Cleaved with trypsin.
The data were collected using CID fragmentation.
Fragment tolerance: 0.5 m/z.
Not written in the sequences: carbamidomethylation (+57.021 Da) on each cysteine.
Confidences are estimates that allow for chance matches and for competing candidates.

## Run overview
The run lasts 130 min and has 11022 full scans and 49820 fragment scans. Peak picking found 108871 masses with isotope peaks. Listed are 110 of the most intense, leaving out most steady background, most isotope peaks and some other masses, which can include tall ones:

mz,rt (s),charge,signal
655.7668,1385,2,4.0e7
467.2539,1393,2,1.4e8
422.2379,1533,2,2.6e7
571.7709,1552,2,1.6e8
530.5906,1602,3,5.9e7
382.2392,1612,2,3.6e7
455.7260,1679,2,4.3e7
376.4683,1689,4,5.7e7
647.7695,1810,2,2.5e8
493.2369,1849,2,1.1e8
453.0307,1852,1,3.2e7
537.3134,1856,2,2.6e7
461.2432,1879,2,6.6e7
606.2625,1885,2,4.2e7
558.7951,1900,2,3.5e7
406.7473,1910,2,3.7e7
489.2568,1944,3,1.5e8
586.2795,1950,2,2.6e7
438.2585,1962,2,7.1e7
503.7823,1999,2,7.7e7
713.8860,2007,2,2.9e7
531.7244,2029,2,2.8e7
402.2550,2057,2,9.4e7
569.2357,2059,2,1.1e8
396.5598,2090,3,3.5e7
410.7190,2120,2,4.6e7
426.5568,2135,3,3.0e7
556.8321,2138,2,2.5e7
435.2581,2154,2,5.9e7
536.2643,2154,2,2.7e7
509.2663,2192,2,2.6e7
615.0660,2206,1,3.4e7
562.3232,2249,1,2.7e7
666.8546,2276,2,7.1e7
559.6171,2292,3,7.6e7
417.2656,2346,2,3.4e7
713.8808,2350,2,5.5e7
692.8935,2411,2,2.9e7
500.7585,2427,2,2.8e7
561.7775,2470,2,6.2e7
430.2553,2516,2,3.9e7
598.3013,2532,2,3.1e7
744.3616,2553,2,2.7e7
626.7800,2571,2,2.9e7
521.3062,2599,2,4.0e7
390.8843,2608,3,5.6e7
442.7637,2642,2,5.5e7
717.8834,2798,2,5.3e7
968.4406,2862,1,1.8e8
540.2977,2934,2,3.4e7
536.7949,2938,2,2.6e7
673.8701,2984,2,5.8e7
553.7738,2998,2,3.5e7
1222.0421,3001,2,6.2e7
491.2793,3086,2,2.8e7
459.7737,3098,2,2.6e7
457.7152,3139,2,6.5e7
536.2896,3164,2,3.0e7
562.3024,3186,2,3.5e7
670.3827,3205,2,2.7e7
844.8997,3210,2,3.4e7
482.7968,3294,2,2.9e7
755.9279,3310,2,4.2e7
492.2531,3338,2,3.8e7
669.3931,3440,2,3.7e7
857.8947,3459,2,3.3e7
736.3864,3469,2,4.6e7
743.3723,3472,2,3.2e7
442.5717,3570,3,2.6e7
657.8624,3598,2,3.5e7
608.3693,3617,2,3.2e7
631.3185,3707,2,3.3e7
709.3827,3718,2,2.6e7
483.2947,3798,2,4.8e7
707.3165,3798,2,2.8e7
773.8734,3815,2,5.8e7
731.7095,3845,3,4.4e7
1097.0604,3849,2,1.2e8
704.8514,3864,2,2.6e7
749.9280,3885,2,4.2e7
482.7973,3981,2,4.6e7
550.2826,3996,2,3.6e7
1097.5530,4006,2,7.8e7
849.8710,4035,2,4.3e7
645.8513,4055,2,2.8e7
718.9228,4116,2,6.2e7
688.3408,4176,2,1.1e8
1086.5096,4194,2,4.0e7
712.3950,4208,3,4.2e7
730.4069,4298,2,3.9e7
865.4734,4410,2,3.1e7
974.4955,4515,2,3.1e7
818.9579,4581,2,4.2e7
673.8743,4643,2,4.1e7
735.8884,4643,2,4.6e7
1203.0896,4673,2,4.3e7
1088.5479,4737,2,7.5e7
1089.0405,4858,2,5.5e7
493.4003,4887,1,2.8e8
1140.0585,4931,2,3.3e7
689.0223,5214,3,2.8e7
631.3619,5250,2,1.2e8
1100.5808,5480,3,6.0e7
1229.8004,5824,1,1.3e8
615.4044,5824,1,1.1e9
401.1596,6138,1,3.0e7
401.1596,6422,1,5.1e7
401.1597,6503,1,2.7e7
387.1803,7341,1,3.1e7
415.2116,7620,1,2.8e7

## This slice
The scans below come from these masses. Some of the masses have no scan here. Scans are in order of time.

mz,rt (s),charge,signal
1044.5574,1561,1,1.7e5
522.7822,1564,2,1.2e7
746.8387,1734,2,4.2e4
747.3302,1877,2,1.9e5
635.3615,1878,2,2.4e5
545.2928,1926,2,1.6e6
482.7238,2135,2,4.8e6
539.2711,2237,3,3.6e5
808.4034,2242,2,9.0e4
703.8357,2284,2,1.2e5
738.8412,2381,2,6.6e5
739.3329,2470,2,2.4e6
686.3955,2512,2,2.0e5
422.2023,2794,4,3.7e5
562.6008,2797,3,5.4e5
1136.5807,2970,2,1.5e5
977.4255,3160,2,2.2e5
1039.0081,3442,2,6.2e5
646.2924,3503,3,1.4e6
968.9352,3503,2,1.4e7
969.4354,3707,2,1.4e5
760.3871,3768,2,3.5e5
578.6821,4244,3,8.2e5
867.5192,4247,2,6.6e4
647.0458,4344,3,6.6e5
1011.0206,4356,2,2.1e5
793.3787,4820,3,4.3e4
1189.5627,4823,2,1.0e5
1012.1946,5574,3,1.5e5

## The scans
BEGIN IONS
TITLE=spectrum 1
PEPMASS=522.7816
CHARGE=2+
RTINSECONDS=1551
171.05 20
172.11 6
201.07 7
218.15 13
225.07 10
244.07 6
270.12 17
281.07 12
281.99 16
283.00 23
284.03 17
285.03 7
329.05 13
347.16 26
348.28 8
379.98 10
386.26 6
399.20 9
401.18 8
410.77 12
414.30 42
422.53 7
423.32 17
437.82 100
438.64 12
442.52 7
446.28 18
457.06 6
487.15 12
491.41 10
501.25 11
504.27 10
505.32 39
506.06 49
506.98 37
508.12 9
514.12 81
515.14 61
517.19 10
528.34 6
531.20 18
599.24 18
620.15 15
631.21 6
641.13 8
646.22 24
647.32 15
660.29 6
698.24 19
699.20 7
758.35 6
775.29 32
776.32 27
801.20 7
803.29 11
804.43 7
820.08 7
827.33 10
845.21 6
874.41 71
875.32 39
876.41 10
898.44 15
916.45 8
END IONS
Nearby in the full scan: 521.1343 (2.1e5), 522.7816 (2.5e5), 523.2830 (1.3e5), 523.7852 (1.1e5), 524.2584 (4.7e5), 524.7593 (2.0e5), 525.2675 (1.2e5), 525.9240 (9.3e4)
Likeliest peptide: AVVEEAVEAK
Confidence: 99%
Not ruled out: none
Annotation: y2 = 218.15; y3 = 347.16; y4 = 446.28; y5 = 517.19; y6 = 646.22; y7 = 775.29; y8 = 874.41; y8²⁺ = 437.82; b2 = 171.05; b3 = 270.12; b4 = 399.20; b5 = 528.34; b6 = 599.24; b7 = 698.24; b8 = 827.33; b9 = 898.44; y2-NH3 = 201.07; y7-NH3 = 758.35; p-H2O²⁺ = 514.12; b7 M+1 = 699.20; y8 M+1 = 875.32

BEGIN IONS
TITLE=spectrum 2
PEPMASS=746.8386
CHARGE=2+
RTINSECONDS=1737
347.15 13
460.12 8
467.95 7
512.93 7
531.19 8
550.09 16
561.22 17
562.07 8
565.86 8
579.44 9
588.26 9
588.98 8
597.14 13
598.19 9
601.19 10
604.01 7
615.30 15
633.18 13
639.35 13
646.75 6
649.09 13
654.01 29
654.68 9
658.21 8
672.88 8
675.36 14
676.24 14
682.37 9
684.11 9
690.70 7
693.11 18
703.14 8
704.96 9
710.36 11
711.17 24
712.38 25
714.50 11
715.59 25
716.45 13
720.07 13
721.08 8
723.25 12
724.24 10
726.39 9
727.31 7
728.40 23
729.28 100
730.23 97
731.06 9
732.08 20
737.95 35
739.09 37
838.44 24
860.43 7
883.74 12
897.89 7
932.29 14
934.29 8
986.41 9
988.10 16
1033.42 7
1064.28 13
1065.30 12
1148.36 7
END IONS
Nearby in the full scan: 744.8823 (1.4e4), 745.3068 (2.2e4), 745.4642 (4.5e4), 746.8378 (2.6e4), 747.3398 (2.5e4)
Likeliest peptide: DAIEGM(ox)NGQTLDGR
Confidence: 99%
Not ruled out: none
Annotation: y3 = 347.15; y4 = 460.12; y5 = 561.22; y8 = 860.43; y10 = 1064.28; y12²⁺ = 654.01; b6 = 633.18; b9 = 932.29; b10 = 1033.42; b6-H2O = 615.30; b7-H2O or y7-NH3 = 729.28; p-H2O²⁺ = 737.95; y5 M+1 = 562.07

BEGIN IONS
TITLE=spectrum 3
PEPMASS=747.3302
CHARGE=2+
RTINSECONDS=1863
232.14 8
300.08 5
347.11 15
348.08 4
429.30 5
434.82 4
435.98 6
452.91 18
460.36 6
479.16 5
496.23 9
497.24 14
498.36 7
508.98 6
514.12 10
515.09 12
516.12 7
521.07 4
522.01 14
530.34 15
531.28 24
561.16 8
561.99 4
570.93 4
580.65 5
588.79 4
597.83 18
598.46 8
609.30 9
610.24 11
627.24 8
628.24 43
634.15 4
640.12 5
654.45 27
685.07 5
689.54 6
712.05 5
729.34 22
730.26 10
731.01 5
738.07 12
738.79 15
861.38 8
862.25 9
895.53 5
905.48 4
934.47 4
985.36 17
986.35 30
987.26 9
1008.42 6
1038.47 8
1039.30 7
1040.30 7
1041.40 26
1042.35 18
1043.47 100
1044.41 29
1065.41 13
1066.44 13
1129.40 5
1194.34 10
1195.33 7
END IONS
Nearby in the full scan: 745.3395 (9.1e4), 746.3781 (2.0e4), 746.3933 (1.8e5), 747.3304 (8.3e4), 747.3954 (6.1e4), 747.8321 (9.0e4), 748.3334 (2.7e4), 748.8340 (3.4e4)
Compared with scan 2, the neutral mass is about 0.98 Da heavier. Shared peaks include that scan's y3, y4, y5 and y12²⁺.
Likeliest peptide: DAIEGM(ox)N(deam)GQTLDGR
Confidence: 98%
Not ruled out: none
Annotation: y2 = 232.14; y3 = 347.11; y4 = 460.36; y5 = 561.16; y8 = 861.38; y9 = 1008.42; y10 = 1065.41; y11 = 1194.34; y11²⁺ = 597.83; y12²⁺ = 654.45; b3 = 300.08; b4 = 429.30; y7-NH3 = 729.34; b11-H2O = 1129.40; p-H2O²⁺ = 738.07; y11 M+1 = 1195.33

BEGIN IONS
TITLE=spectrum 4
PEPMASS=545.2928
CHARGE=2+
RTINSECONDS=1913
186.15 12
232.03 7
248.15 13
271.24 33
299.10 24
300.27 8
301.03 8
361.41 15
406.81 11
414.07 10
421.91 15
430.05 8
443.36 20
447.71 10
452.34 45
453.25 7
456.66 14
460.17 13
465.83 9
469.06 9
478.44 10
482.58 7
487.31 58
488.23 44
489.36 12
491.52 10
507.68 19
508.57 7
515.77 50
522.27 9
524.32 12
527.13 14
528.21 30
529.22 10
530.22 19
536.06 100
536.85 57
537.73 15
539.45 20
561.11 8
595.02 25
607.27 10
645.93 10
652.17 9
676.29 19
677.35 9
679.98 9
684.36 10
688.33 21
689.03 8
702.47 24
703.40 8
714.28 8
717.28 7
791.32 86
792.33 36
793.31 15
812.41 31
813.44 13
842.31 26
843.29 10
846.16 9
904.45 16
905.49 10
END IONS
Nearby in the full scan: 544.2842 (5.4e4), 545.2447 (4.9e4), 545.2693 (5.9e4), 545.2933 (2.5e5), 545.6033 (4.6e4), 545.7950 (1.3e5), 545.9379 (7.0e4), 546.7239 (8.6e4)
Likeliest peptide: GGAIDDTVITK
Confidence: 95%
Not ruled out: none
Annotation: y2 = 248.15; y4 = 460.17; y6 = 676.29; y7 = 791.32; y8 = 904.45; b3 = 186.15; b4 = 299.10; b5 = 414.07; b9 = 842.31; p-H2O²⁺ = 536.06; y6 M+1 = 677.35; y7 M+1 = 792.33; b9 M+1 = 843.29; y8 M+1 = 905.49

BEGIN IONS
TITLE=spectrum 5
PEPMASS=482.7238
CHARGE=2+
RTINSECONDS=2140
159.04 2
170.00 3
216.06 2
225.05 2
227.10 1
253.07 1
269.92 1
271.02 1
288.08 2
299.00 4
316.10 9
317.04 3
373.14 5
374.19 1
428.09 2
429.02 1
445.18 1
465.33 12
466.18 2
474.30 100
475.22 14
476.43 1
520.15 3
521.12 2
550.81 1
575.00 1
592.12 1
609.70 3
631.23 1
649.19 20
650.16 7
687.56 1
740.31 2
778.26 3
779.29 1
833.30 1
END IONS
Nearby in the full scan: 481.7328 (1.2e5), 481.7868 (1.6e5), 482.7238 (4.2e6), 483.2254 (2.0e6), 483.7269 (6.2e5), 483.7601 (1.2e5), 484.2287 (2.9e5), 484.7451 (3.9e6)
Likeliest peptide: WEEFPEK
Confidence: 80%
Not ruled out: none
Annotation: y3 = 373.14; y4 = 520.15; y5 = 649.19; y6 = 778.26; b2 = 316.10; b2-NH3 = 299.00; b3-NH3 = 428.09; y3 M+1 = 374.19; y4 M+1 = 521.12; y5 M+1 = 650.16; y6 M+1 = 779.29

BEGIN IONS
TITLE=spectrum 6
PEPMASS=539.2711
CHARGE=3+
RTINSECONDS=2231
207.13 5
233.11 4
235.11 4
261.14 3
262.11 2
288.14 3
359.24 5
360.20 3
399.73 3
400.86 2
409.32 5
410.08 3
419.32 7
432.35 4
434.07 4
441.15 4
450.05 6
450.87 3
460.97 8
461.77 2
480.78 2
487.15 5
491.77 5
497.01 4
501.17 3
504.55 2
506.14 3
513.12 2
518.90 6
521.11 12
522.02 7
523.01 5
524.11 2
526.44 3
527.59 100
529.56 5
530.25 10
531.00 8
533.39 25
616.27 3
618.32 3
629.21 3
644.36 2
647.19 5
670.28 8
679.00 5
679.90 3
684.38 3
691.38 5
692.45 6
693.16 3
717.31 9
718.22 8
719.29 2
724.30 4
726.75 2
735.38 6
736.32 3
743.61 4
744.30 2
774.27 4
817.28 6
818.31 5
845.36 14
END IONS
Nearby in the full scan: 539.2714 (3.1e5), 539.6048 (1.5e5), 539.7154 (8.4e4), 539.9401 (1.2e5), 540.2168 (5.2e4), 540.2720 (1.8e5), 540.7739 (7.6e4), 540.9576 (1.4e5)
Likeliest peptide: TMDHAELTTEQVLK
Confidence: 99%
Not ruled out: none
Annotation: y6 = 717.31; b2 = 233.11; p-H2O³⁺ = 533.39

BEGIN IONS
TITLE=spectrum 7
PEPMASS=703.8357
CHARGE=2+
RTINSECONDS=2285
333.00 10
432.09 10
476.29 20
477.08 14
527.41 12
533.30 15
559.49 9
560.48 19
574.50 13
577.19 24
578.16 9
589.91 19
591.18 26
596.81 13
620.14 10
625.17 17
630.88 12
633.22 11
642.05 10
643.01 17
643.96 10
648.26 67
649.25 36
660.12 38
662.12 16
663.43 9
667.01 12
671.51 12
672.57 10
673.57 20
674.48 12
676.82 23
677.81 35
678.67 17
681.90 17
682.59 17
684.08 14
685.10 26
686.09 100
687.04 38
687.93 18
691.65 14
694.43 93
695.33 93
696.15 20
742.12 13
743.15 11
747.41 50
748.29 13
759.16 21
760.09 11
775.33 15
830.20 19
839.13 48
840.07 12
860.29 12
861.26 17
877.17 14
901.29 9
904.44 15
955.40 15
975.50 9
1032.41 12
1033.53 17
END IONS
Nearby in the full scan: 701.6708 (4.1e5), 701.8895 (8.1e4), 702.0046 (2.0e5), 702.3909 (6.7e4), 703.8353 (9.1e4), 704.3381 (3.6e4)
Likeliest peptide: DDNSDIVATDTIK
Confidence: 99%
Not ruled out: none
Annotation: y4 = 476.29; y5 = 577.19; y6 = 648.26; y7 = 747.41; y8 = 860.29; y9 = 975.50; b4 = 432.09; b6 = 660.12; b7 = 759.16; b8 = 830.20; p-H2O²⁺ = 694.43; y5 M+1 = 578.16; y6 M+1 = 649.25; y7 M+1 = 748.29; b7 M+1 = 760.09

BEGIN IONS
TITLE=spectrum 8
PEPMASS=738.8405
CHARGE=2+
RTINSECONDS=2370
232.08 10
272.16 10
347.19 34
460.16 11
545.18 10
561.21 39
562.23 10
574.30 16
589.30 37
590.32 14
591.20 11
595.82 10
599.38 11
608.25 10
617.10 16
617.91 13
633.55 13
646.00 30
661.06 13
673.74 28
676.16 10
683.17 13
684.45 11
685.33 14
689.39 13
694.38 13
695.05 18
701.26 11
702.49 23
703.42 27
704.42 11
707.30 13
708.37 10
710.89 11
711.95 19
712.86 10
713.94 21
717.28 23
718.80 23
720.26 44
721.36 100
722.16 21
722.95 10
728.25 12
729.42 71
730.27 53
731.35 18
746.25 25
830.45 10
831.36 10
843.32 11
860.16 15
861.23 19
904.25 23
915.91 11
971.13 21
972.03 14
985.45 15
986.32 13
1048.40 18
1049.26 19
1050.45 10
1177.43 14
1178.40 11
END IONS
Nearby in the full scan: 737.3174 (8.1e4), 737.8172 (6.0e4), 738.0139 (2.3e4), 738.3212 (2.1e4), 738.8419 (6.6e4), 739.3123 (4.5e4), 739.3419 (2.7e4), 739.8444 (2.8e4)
Relative to scan 2, the neutral mass is about 16.00 Da lighter. Shared peaks include that scan's y3, y4, y5 and y8. Moved by the same mass, divided by the ion's charge: scan 2's b6 to 617.10, y10 to 1048.40, y12²⁺ to 646.00.
Likeliest peptide: DAIEGMNGQTLDGR
Confidence: 99%
Not ruled out: none
Annotation: y2 = 232.08; y3 = 347.19; y4 = 460.16; y5 = 561.21; y6 = 689.39; y7 = 746.25; y8 = 860.16; y10 = 1048.40; y11 = 1177.43; y11²⁺ = 589.30; y12²⁺ = 646.00; b6 = 617.10; y8-NH3 = 843.32; a3 = 272.16; p-H2O²⁺ = 729.42; y5 M+1 = 562.23; y11 M+1 = 1178.40

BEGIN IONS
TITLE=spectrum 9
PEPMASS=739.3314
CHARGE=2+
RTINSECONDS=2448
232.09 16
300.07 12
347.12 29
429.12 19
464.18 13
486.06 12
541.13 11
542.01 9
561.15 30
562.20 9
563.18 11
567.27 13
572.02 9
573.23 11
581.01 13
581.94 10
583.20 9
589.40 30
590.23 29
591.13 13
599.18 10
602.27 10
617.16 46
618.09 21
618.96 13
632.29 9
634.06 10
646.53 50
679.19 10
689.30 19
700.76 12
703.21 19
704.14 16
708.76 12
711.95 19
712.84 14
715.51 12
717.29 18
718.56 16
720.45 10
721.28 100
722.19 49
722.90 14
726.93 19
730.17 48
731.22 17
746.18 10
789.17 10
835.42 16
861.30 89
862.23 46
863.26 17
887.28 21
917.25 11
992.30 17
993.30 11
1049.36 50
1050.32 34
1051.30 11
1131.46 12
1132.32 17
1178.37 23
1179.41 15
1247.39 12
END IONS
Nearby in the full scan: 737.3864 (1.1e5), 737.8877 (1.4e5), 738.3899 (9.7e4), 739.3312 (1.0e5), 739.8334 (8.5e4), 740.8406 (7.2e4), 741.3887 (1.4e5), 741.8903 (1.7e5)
Against scan 8, this peptide measures about 0.98 Da heavier. Recurring here: scan 8's b6, y2, y3, y5, y6 and y7.
Likeliest peptide: DAIEGMN(deam)GQTLDGR
Confidence: 95%
Not ruled out: none
Annotation: y2 = 232.09; y3 = 347.12; y5 = 561.15; y6 = 689.30; y7 = 746.18; y8 = 861.30; y9 = 992.30; y10 = 1049.36; y11 = 1178.37; y12²⁺ = 646.53; b3 = 300.07; b4 = 429.12; b5 = 486.06; b6 = 617.16; b8 = 789.17; b9 = 917.25; b11 = 1131.46; b6-H2O = 599.18; p-H2O²⁺ = 730.17; y5 M+1 = 562.20; b6 M+1 = 618.09; y8 M+1 = 862.23; y9 M+1 = 993.30; y10 M+1 = 1050.32; y11 M+1 = 1179.41

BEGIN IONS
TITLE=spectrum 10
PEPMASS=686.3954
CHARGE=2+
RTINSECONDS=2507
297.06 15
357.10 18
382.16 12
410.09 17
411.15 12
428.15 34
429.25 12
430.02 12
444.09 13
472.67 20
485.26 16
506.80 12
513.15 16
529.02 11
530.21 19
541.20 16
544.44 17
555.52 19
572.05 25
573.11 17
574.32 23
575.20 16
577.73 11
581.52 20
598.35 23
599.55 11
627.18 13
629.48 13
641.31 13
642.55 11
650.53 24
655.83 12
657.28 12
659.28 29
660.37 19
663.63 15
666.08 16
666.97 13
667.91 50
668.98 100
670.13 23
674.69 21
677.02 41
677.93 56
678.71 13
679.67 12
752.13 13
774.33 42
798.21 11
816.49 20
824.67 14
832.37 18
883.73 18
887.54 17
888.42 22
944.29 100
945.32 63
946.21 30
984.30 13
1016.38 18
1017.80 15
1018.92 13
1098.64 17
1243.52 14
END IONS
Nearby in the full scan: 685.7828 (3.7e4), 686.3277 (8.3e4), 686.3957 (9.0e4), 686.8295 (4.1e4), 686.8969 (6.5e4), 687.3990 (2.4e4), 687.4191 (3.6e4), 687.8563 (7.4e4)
Likeliest peptide: KNIELSIGELQK
Confidence: 98%
Not ruled out: none
Annotation: y5 = 574.32; y7 = 774.33; y8 = 887.54; y9 = 1016.38; y11 = 1243.52; b4 = 485.26; b5 = 598.35; b8²⁺ = 428.15; p-H2O²⁺ = 677.02; b5 M+1 = 599.55

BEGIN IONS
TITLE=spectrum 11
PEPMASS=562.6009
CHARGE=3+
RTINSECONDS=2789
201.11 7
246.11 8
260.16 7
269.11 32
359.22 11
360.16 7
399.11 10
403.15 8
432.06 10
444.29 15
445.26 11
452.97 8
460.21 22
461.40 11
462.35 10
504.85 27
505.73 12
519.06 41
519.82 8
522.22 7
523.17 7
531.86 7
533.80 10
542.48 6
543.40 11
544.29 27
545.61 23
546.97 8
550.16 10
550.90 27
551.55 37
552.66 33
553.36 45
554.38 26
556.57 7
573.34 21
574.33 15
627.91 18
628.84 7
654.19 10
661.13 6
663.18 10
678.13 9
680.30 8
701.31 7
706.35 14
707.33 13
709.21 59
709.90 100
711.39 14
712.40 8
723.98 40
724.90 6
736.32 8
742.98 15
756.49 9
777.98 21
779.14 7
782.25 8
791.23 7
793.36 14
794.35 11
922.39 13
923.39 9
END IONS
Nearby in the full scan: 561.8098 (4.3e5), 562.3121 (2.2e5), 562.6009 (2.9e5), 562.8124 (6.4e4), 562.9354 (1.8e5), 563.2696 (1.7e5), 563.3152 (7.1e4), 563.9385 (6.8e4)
Likeliest peptide: MHYMDLIQNHIDR
Confidence: 99%
Not ruled out: none
Annotation: y3 = 403.15; y5 = 654.19; y6 = 782.25; y10²⁺ = 627.91; y11²⁺ = 709.21; y12²⁺ = 777.98; y12³⁺ = 519.06; b2 = 269.11; b3 = 432.06; b5 = 678.13; b6 = 791.23; b7²⁺ = 452.97; b12²⁺ = 756.49; y4-H2O = 522.22; y4-NH3 = 523.17; y9-H2O²⁺ = 553.36; y8²⁺ or b12³⁺ = 504.85

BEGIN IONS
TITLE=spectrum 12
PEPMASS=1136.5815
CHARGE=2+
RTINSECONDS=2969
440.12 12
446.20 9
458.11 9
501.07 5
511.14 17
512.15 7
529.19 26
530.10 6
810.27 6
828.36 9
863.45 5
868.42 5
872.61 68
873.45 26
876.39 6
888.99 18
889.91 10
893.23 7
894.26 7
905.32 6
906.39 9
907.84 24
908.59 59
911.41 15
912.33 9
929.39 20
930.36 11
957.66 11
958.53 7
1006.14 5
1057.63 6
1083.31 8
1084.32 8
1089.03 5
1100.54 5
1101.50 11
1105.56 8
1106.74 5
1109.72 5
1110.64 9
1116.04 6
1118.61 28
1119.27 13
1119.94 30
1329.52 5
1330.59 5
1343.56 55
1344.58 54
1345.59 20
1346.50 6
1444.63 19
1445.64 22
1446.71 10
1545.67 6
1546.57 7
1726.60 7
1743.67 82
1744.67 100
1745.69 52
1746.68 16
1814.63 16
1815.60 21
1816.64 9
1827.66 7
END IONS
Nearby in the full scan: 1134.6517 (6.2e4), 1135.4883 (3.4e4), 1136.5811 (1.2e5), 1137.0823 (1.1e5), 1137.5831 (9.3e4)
Likeliest peptide: ASAEVAPTTTPLQETETVEVAK
Confidence: 90%
Not ruled out: none
Annotation: y4 = 446.20; y8 = 876.39; y12 = 1343.56; y13 = 1444.63; y14 = 1545.67; y16 = 1743.67; y16²⁺ = 872.61; y17²⁺ = 907.84; y18²⁺ = 957.66; y20²⁺ = 1057.63; y21²⁺ = 1101.50; b5 = 458.11; b6 = 529.19; b9 = 828.36; b10 = 929.39; y16-H2O²⁺ = 863.45; b5-H2O = 440.12; b6-H2O = 511.14; b9-H2O = 810.27; b10-H2O = 911.41; a6 = 501.07; b6 M+1 = 530.10; b10-H2O M+1 = 912.33; b10 M+1 = 930.36; y12 M+1 = 1344.58; y14 M+1 = 1546.57; y16 M+1 = 1744.67

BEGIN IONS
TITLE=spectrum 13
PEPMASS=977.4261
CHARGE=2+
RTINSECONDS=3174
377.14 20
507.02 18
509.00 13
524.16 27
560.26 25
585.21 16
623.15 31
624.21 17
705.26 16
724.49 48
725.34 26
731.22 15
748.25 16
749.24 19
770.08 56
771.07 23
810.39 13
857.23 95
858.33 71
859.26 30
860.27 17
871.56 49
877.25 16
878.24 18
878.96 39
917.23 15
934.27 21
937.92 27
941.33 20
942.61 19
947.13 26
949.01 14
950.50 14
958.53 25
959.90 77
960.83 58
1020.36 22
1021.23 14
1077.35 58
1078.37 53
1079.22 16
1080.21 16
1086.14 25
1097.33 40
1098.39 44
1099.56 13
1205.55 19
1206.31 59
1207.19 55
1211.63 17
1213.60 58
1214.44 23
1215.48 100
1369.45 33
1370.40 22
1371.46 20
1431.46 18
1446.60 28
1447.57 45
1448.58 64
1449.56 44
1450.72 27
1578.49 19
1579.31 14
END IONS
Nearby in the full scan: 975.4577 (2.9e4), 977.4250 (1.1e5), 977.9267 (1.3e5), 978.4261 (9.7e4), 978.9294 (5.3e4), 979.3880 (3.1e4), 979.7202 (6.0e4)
Likeliest peptide: LVEDQYEGYSFVM(ox)N(deam)DK
Confidence: 95%
Not ruled out: none
Annotation: y3 = 377.14; y4 = 524.16; y5 = 623.15; y6 = 770.08; y7 = 857.23; y8 = 1020.36; y9 = 1077.35; y10 = 1206.31; y11 = 1369.45; y12²⁺ = 749.24; y14²⁺ = 871.56; b5 = 585.21; b6 = 748.25; b7 = 877.25; b8 = 934.27; b9 = 1097.33; y4-NH3 = 507.02; b6-NH3 = 731.22; b8-NH3 = 917.23; y5 M+1 = 624.21; y6 M+1 = 771.07; y8 M+1 = 1021.23; y10 M+1 = 1207.19; y11 M+1 = 1370.40

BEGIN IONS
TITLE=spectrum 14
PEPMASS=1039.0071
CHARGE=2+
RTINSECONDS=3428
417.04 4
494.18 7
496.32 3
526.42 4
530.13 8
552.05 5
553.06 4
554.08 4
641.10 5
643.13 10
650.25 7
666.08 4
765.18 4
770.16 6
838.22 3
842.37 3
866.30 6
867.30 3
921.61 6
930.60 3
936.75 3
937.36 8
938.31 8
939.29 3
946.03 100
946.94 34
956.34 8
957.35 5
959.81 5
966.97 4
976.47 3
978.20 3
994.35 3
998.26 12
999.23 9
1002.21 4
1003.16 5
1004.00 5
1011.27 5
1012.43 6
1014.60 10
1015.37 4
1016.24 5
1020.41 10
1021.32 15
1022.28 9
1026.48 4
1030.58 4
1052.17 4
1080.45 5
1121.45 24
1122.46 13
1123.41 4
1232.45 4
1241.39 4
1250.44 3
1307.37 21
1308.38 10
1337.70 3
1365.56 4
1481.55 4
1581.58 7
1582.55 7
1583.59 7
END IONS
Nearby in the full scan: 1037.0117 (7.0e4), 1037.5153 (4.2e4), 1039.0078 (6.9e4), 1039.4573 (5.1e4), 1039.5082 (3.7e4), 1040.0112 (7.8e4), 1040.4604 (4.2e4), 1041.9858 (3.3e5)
Likeliest peptide: SVPLVTDDEPSATDGVATFR
Confidence: 99%
Not ruled out: none
Annotation: y4 = 494.18; y6 = 650.25; y7 = 765.18; y8 = 866.30; y9 = 937.36; y11 = 1121.45; y12 = 1250.44; y13 = 1365.56; y15 = 1581.58; y18²⁺ = 946.03; b5 = 496.32; b9 = 956.34; b16 = 1583.59; y12-H2O = 1232.45; b9-H2O = 938.31; y8 M+1 = 867.30; b9 M+1 = 957.35; y15 M+1 = 1582.55

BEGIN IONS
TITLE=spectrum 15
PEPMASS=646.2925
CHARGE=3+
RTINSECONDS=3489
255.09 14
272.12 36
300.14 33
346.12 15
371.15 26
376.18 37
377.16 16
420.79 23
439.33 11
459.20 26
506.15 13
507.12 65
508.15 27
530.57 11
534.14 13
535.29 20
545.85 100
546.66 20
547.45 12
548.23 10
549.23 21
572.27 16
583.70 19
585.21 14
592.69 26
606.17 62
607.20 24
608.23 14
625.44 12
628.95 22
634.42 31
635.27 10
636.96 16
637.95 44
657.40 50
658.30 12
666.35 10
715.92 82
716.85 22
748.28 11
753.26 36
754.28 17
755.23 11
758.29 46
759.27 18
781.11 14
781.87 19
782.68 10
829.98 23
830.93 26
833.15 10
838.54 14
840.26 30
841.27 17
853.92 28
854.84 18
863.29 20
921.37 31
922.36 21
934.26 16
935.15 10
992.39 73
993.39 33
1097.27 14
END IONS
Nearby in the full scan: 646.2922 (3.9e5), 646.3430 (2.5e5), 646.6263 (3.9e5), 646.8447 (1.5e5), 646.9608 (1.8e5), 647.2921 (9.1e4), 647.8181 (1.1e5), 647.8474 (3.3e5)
Against scan 13, this peptide measures about 16.98 Da lighter. The peaks in common include that scan's b5, b6 and b8. Shifted by that mass, divided by the ion's charge: that scan's y4 to 507.12, y5 to 606.17, y6 to 753.26, y7 to 840.26, y14²⁺ to 863.29.
Likeliest peptide: LVEDQYEGYSFVMNDK
Confidence: 99%
Not ruled out: none
Annotation: y3 = 376.18; y4 = 507.12; y5 = 606.17; y6 = 753.26; y7 = 840.26; y7²⁺ = 420.79; y9²⁺ = 530.57; y14²⁺ = 863.29; b5 = 585.21; b6 = 748.28; b8 = 934.26; b9²⁺ = 549.23; b10²⁺ = 592.69; b11²⁺ = 666.35; b12²⁺ = 715.92; b14²⁺ = 838.54; b10-H2O²⁺ = 583.70; b11-H2O²⁺ = 657.40; y4 M+1 = 508.15; y5 M+1 = 607.20; y6 M+1 = 754.28; y7 M+1 = 841.27; b8 M+1 = 935.15

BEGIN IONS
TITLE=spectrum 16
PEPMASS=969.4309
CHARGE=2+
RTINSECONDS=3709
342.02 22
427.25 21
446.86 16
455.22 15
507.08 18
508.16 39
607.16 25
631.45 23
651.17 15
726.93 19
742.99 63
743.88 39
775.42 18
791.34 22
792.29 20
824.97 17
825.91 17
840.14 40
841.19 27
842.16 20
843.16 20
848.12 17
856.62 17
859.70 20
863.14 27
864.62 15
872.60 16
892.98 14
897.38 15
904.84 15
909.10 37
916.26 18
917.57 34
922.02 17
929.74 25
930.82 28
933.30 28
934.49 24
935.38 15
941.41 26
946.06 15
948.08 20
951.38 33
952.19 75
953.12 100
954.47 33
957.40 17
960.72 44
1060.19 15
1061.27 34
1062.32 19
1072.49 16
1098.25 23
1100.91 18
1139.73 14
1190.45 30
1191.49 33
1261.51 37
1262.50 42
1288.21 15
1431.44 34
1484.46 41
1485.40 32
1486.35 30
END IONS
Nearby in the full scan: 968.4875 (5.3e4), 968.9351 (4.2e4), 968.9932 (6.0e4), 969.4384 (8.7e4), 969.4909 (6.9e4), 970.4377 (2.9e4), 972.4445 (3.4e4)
Against scan 13, this peptide measures about 15.99 Da lighter. Shifted by that mass: scan 13's y4 to 508.16, y5 to 607.16, y9 to 1061.27, y10 to 1190.45.
Likeliest peptide: LVEDQYEGYSFVMN(deam)DK
Confidence: 75%
Not ruled out: none
Annotation: y4 = 508.16; y5 = 607.16; y9 = 1061.27; y10 = 1190.45; b3 = 342.02; b8-H2O = 916.26; p-H2O²⁺ = 960.72; y9 M+1 = 1062.32

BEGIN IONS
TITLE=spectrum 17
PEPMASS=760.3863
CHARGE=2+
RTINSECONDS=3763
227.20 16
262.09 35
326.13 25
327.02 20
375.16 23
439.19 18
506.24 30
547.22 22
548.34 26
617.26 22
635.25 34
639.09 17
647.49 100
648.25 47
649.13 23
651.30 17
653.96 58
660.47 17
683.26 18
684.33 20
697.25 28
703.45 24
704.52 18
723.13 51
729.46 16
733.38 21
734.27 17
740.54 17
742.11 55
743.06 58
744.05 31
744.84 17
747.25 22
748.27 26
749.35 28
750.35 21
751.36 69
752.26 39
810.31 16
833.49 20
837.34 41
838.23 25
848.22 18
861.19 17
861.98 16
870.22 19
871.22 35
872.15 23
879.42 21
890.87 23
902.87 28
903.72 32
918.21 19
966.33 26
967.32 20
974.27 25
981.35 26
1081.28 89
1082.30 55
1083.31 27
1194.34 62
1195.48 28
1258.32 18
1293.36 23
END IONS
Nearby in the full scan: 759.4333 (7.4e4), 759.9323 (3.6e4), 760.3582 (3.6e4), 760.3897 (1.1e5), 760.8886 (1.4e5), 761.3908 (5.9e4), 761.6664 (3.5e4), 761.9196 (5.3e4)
Likeliest peptide: LLVLDESDEMLSR
Confidence: 99%
Not ruled out: none
Annotation: y2 = 262.09; y3 = 375.16; y4 = 506.24; y5 = 635.25; y7 = 837.34; y8 = 966.33; y9 = 1081.28; y10 = 1194.34; y11²⁺ = 647.49; b2 = 227.20; b3 = 326.13; b4 = 439.19; b6 = 683.26; y5-H2O = 617.26; p-H2O²⁺ = 751.36; y7 M+1 = 838.23; y8 M+1 = 967.32; y9 M+1 = 1082.30; y10 M+1 = 1195.48

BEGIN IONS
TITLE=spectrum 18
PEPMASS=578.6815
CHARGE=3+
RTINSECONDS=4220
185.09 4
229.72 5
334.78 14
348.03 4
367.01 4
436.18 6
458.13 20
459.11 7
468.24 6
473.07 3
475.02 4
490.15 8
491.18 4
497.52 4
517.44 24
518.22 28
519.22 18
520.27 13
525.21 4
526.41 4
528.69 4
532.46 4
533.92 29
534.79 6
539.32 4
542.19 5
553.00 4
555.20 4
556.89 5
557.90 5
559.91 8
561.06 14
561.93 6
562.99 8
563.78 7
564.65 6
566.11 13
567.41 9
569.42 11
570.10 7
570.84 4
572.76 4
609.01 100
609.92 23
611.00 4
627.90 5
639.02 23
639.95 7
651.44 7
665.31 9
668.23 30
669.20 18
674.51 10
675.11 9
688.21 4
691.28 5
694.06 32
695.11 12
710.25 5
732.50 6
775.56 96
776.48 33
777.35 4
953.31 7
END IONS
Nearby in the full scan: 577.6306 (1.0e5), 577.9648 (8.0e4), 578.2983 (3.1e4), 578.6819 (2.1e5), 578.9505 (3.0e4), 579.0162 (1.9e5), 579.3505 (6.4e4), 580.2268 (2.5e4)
Likeliest peptide: ALYGLPPLKLPIPGER
Confidence: 99%
Not ruled out: none
Annotation: y4 = 458.13; y6 = 668.23; y6²⁺ = 334.78; y11²⁺ = 609.01; y12²⁺ = 665.31; y13²⁺ = 694.06; y14²⁺ = 775.56; y14³⁺ = 517.44; b2 = 185.09; b3 = 348.03; b5 = 518.22; b10²⁺ = 533.92; b12²⁺ = 639.02; a5 = 490.15; y4 M+1 = 459.11

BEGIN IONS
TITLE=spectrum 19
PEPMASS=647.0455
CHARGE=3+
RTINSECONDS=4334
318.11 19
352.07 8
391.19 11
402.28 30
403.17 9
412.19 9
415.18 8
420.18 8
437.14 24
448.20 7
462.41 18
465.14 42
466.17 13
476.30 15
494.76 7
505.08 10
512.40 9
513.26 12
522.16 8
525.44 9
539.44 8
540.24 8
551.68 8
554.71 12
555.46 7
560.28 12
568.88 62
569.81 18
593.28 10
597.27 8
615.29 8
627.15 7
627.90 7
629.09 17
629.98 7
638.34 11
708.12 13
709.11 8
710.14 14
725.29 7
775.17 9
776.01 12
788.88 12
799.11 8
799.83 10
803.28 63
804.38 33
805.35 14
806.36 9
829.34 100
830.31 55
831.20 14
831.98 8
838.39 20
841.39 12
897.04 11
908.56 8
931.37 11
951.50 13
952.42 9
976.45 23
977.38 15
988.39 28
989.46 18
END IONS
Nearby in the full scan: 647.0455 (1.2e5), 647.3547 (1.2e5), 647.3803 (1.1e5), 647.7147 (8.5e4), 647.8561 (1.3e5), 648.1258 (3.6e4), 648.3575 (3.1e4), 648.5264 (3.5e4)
Likeliest peptide: KVAILGAAGGIGQPLAMLMK
Confidence: 99%
Not ruled out: none
Annotation: y3 = 391.19; y4 = 522.16; y5 = 593.28; y7 = 803.28; y7²⁺ = 402.28; y8 = 931.37; y9 = 988.39; y9²⁺ = 494.76; y10²⁺ = 551.68; y15²⁺ = 708.12; b4 = 412.19; b5 = 525.44; b10 = 838.39; b11 = 951.50; b11²⁺ = 476.30; b13²⁺ = 568.88; b17²⁺ = 775.17; b19²⁺ = 897.04; b12²⁺ or y4-NH3 = 505.08; y7 M+1 = 804.38; b11 M+1 = 952.42; y9 M+1 = 989.46

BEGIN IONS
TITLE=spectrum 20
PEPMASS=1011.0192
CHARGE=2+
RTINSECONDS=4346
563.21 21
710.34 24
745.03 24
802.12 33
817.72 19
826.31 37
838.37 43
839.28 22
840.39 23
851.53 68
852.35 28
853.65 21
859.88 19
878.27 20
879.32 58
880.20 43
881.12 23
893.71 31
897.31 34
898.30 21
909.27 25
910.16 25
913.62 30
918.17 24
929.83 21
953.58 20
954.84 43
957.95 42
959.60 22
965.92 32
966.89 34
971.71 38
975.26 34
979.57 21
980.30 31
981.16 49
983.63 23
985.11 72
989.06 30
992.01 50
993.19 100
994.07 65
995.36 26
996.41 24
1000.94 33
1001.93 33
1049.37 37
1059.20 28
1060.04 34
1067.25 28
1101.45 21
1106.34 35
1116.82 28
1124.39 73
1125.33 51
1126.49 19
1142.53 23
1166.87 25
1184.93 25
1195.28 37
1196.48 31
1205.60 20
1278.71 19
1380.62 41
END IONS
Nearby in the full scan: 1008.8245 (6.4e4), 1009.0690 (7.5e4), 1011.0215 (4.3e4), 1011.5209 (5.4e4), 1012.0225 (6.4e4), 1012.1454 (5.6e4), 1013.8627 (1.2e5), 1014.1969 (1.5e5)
Likeliest peptide: IIDWINAAGGTAGAFDVTTK
Confidence: 99%
Not ruled out: none
Annotation: y5 = 563.21; y6 = 710.34; y8 = 838.37; y9 = 909.27; y11 = 1067.25; y12 = 1124.39; y13 = 1195.28; y15 = 1380.62; y17²⁺ = 840.39; b7 = 826.31; b8 = 897.31; b8-H2O = 879.32; y8 M+1 = 839.28; b8 M+1 = 898.30; y12 M+1 = 1125.33; y13 M+1 = 1196.48

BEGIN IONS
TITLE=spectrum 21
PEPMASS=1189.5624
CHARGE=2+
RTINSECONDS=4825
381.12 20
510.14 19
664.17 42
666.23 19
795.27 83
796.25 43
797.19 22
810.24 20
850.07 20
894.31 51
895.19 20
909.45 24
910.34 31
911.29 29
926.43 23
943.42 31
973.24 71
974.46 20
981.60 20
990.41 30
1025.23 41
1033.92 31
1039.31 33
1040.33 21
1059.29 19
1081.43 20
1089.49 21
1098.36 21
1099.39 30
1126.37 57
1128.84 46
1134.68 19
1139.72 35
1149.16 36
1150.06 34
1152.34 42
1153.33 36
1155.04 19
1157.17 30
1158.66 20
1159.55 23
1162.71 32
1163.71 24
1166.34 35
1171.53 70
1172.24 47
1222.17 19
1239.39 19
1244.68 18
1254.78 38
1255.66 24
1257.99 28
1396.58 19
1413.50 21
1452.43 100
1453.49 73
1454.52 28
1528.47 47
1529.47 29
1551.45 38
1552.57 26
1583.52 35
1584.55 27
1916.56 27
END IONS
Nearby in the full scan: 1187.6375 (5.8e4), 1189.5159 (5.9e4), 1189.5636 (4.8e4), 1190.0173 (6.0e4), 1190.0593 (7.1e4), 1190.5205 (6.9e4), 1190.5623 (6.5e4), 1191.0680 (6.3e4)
Likeliest peptide: LGIDWNQVGDQLEDEGVESFK
Confidence: 99%
Not ruled out: none
Annotation: y4 = 510.14; y6 = 666.23; y7 = 795.27; y8 = 910.34; y9 = 1039.31; y10 = 1152.34; y13 = 1452.43; y14 = 1551.45; y17²⁺ = 990.41; b8 = 926.43; b10 = 1098.36; b14 = 1583.52; b7-NH3 = 810.24; y3 or b4-H2O = 381.12; y7 M+1 = 796.25; y9 M+1 = 1040.33; y10 M+1 = 1153.33; y13 M+1 = 1453.49; y14 M+1 = 1552.57; b14 M+1 = 1584.55

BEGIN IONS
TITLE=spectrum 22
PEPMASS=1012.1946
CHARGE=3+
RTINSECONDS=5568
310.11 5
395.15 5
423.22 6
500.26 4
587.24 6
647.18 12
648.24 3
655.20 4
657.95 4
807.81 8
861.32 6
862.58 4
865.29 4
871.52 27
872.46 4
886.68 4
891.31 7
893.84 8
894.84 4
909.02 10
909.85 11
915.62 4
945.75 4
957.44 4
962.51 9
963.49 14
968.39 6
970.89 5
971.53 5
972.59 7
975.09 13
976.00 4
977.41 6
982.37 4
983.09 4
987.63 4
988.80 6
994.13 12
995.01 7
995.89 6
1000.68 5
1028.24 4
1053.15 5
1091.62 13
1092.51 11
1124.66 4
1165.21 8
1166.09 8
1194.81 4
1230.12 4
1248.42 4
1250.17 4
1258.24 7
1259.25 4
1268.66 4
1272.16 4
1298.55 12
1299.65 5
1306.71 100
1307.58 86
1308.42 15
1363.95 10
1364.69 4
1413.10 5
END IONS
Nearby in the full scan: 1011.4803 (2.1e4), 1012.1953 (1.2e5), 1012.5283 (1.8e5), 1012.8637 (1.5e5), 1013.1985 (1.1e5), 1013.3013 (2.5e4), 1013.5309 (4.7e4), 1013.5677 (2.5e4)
Likeliest peptide: LPVLPGEFPTLNDWENHLTTIFPEVR
Confidence: 90%
Not ruled out: none
Annotation: y4 = 500.26; y5 = 647.18; y7 = 861.32; y8 = 962.51; y18²⁺ = 1091.62; y19²⁺ = 1165.21; y21²⁺ = 1258.24; y22²⁺ = 1306.71; y22³⁺ = 871.52; b3 = 310.11; b4 = 423.22; y5 M+1 = 648.24

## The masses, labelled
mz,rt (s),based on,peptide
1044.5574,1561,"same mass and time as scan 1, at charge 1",AVVEEAVEAK
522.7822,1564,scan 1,AVVEEAVEAK
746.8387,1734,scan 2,DAIEGM(ox)NGQTLDGR
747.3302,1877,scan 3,DAIEGM(ox)N(deam)GQTLDGR
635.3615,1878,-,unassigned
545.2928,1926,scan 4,GGAIDDTVITK
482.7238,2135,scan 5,WEEFPEK (uncertain)
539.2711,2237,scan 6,TMDHAELTTEQVLK
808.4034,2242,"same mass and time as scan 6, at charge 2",TMDHAELTTEQVLK
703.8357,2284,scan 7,DDNSDIVATDTIK
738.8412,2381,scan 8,DAIEGMNGQTLDGR
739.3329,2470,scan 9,DAIEGMN(deam)GQTLDGR
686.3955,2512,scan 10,KNIELSIGELQK
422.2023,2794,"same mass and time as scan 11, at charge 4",MHYMDLIQNHIDR
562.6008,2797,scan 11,MHYMDLIQNHIDR
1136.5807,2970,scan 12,ASAEVAPTTTPLQETETVEVAK
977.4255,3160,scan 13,LVEDQYEGYSFVM(ox)N(deam)DK
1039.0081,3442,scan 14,SVPLVTDDEPSATDGVATFR
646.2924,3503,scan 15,LVEDQYEGYSFVMNDK
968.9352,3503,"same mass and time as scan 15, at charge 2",LVEDQYEGYSFVMNDK
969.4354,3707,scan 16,LVEDQYEGYSFVMN(deam)DK (uncertain)
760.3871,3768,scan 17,LLVLDESDEMLSR
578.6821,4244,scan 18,ALYGLPPLKLPIPGER
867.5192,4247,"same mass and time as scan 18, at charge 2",ALYGLPPLKLPIPGER
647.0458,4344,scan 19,KVAILGAAGGIGQPLAMLMK
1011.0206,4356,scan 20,IIDWINAAGGTAGAFDVTTK
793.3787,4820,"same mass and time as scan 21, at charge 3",LGIDWNQVGDQLEDEGVESFK
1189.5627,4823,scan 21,LGIDWNQVGDQLEDEGVESFK
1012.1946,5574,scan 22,LPVLPGEFPTLNDWENHLTTIFPEVR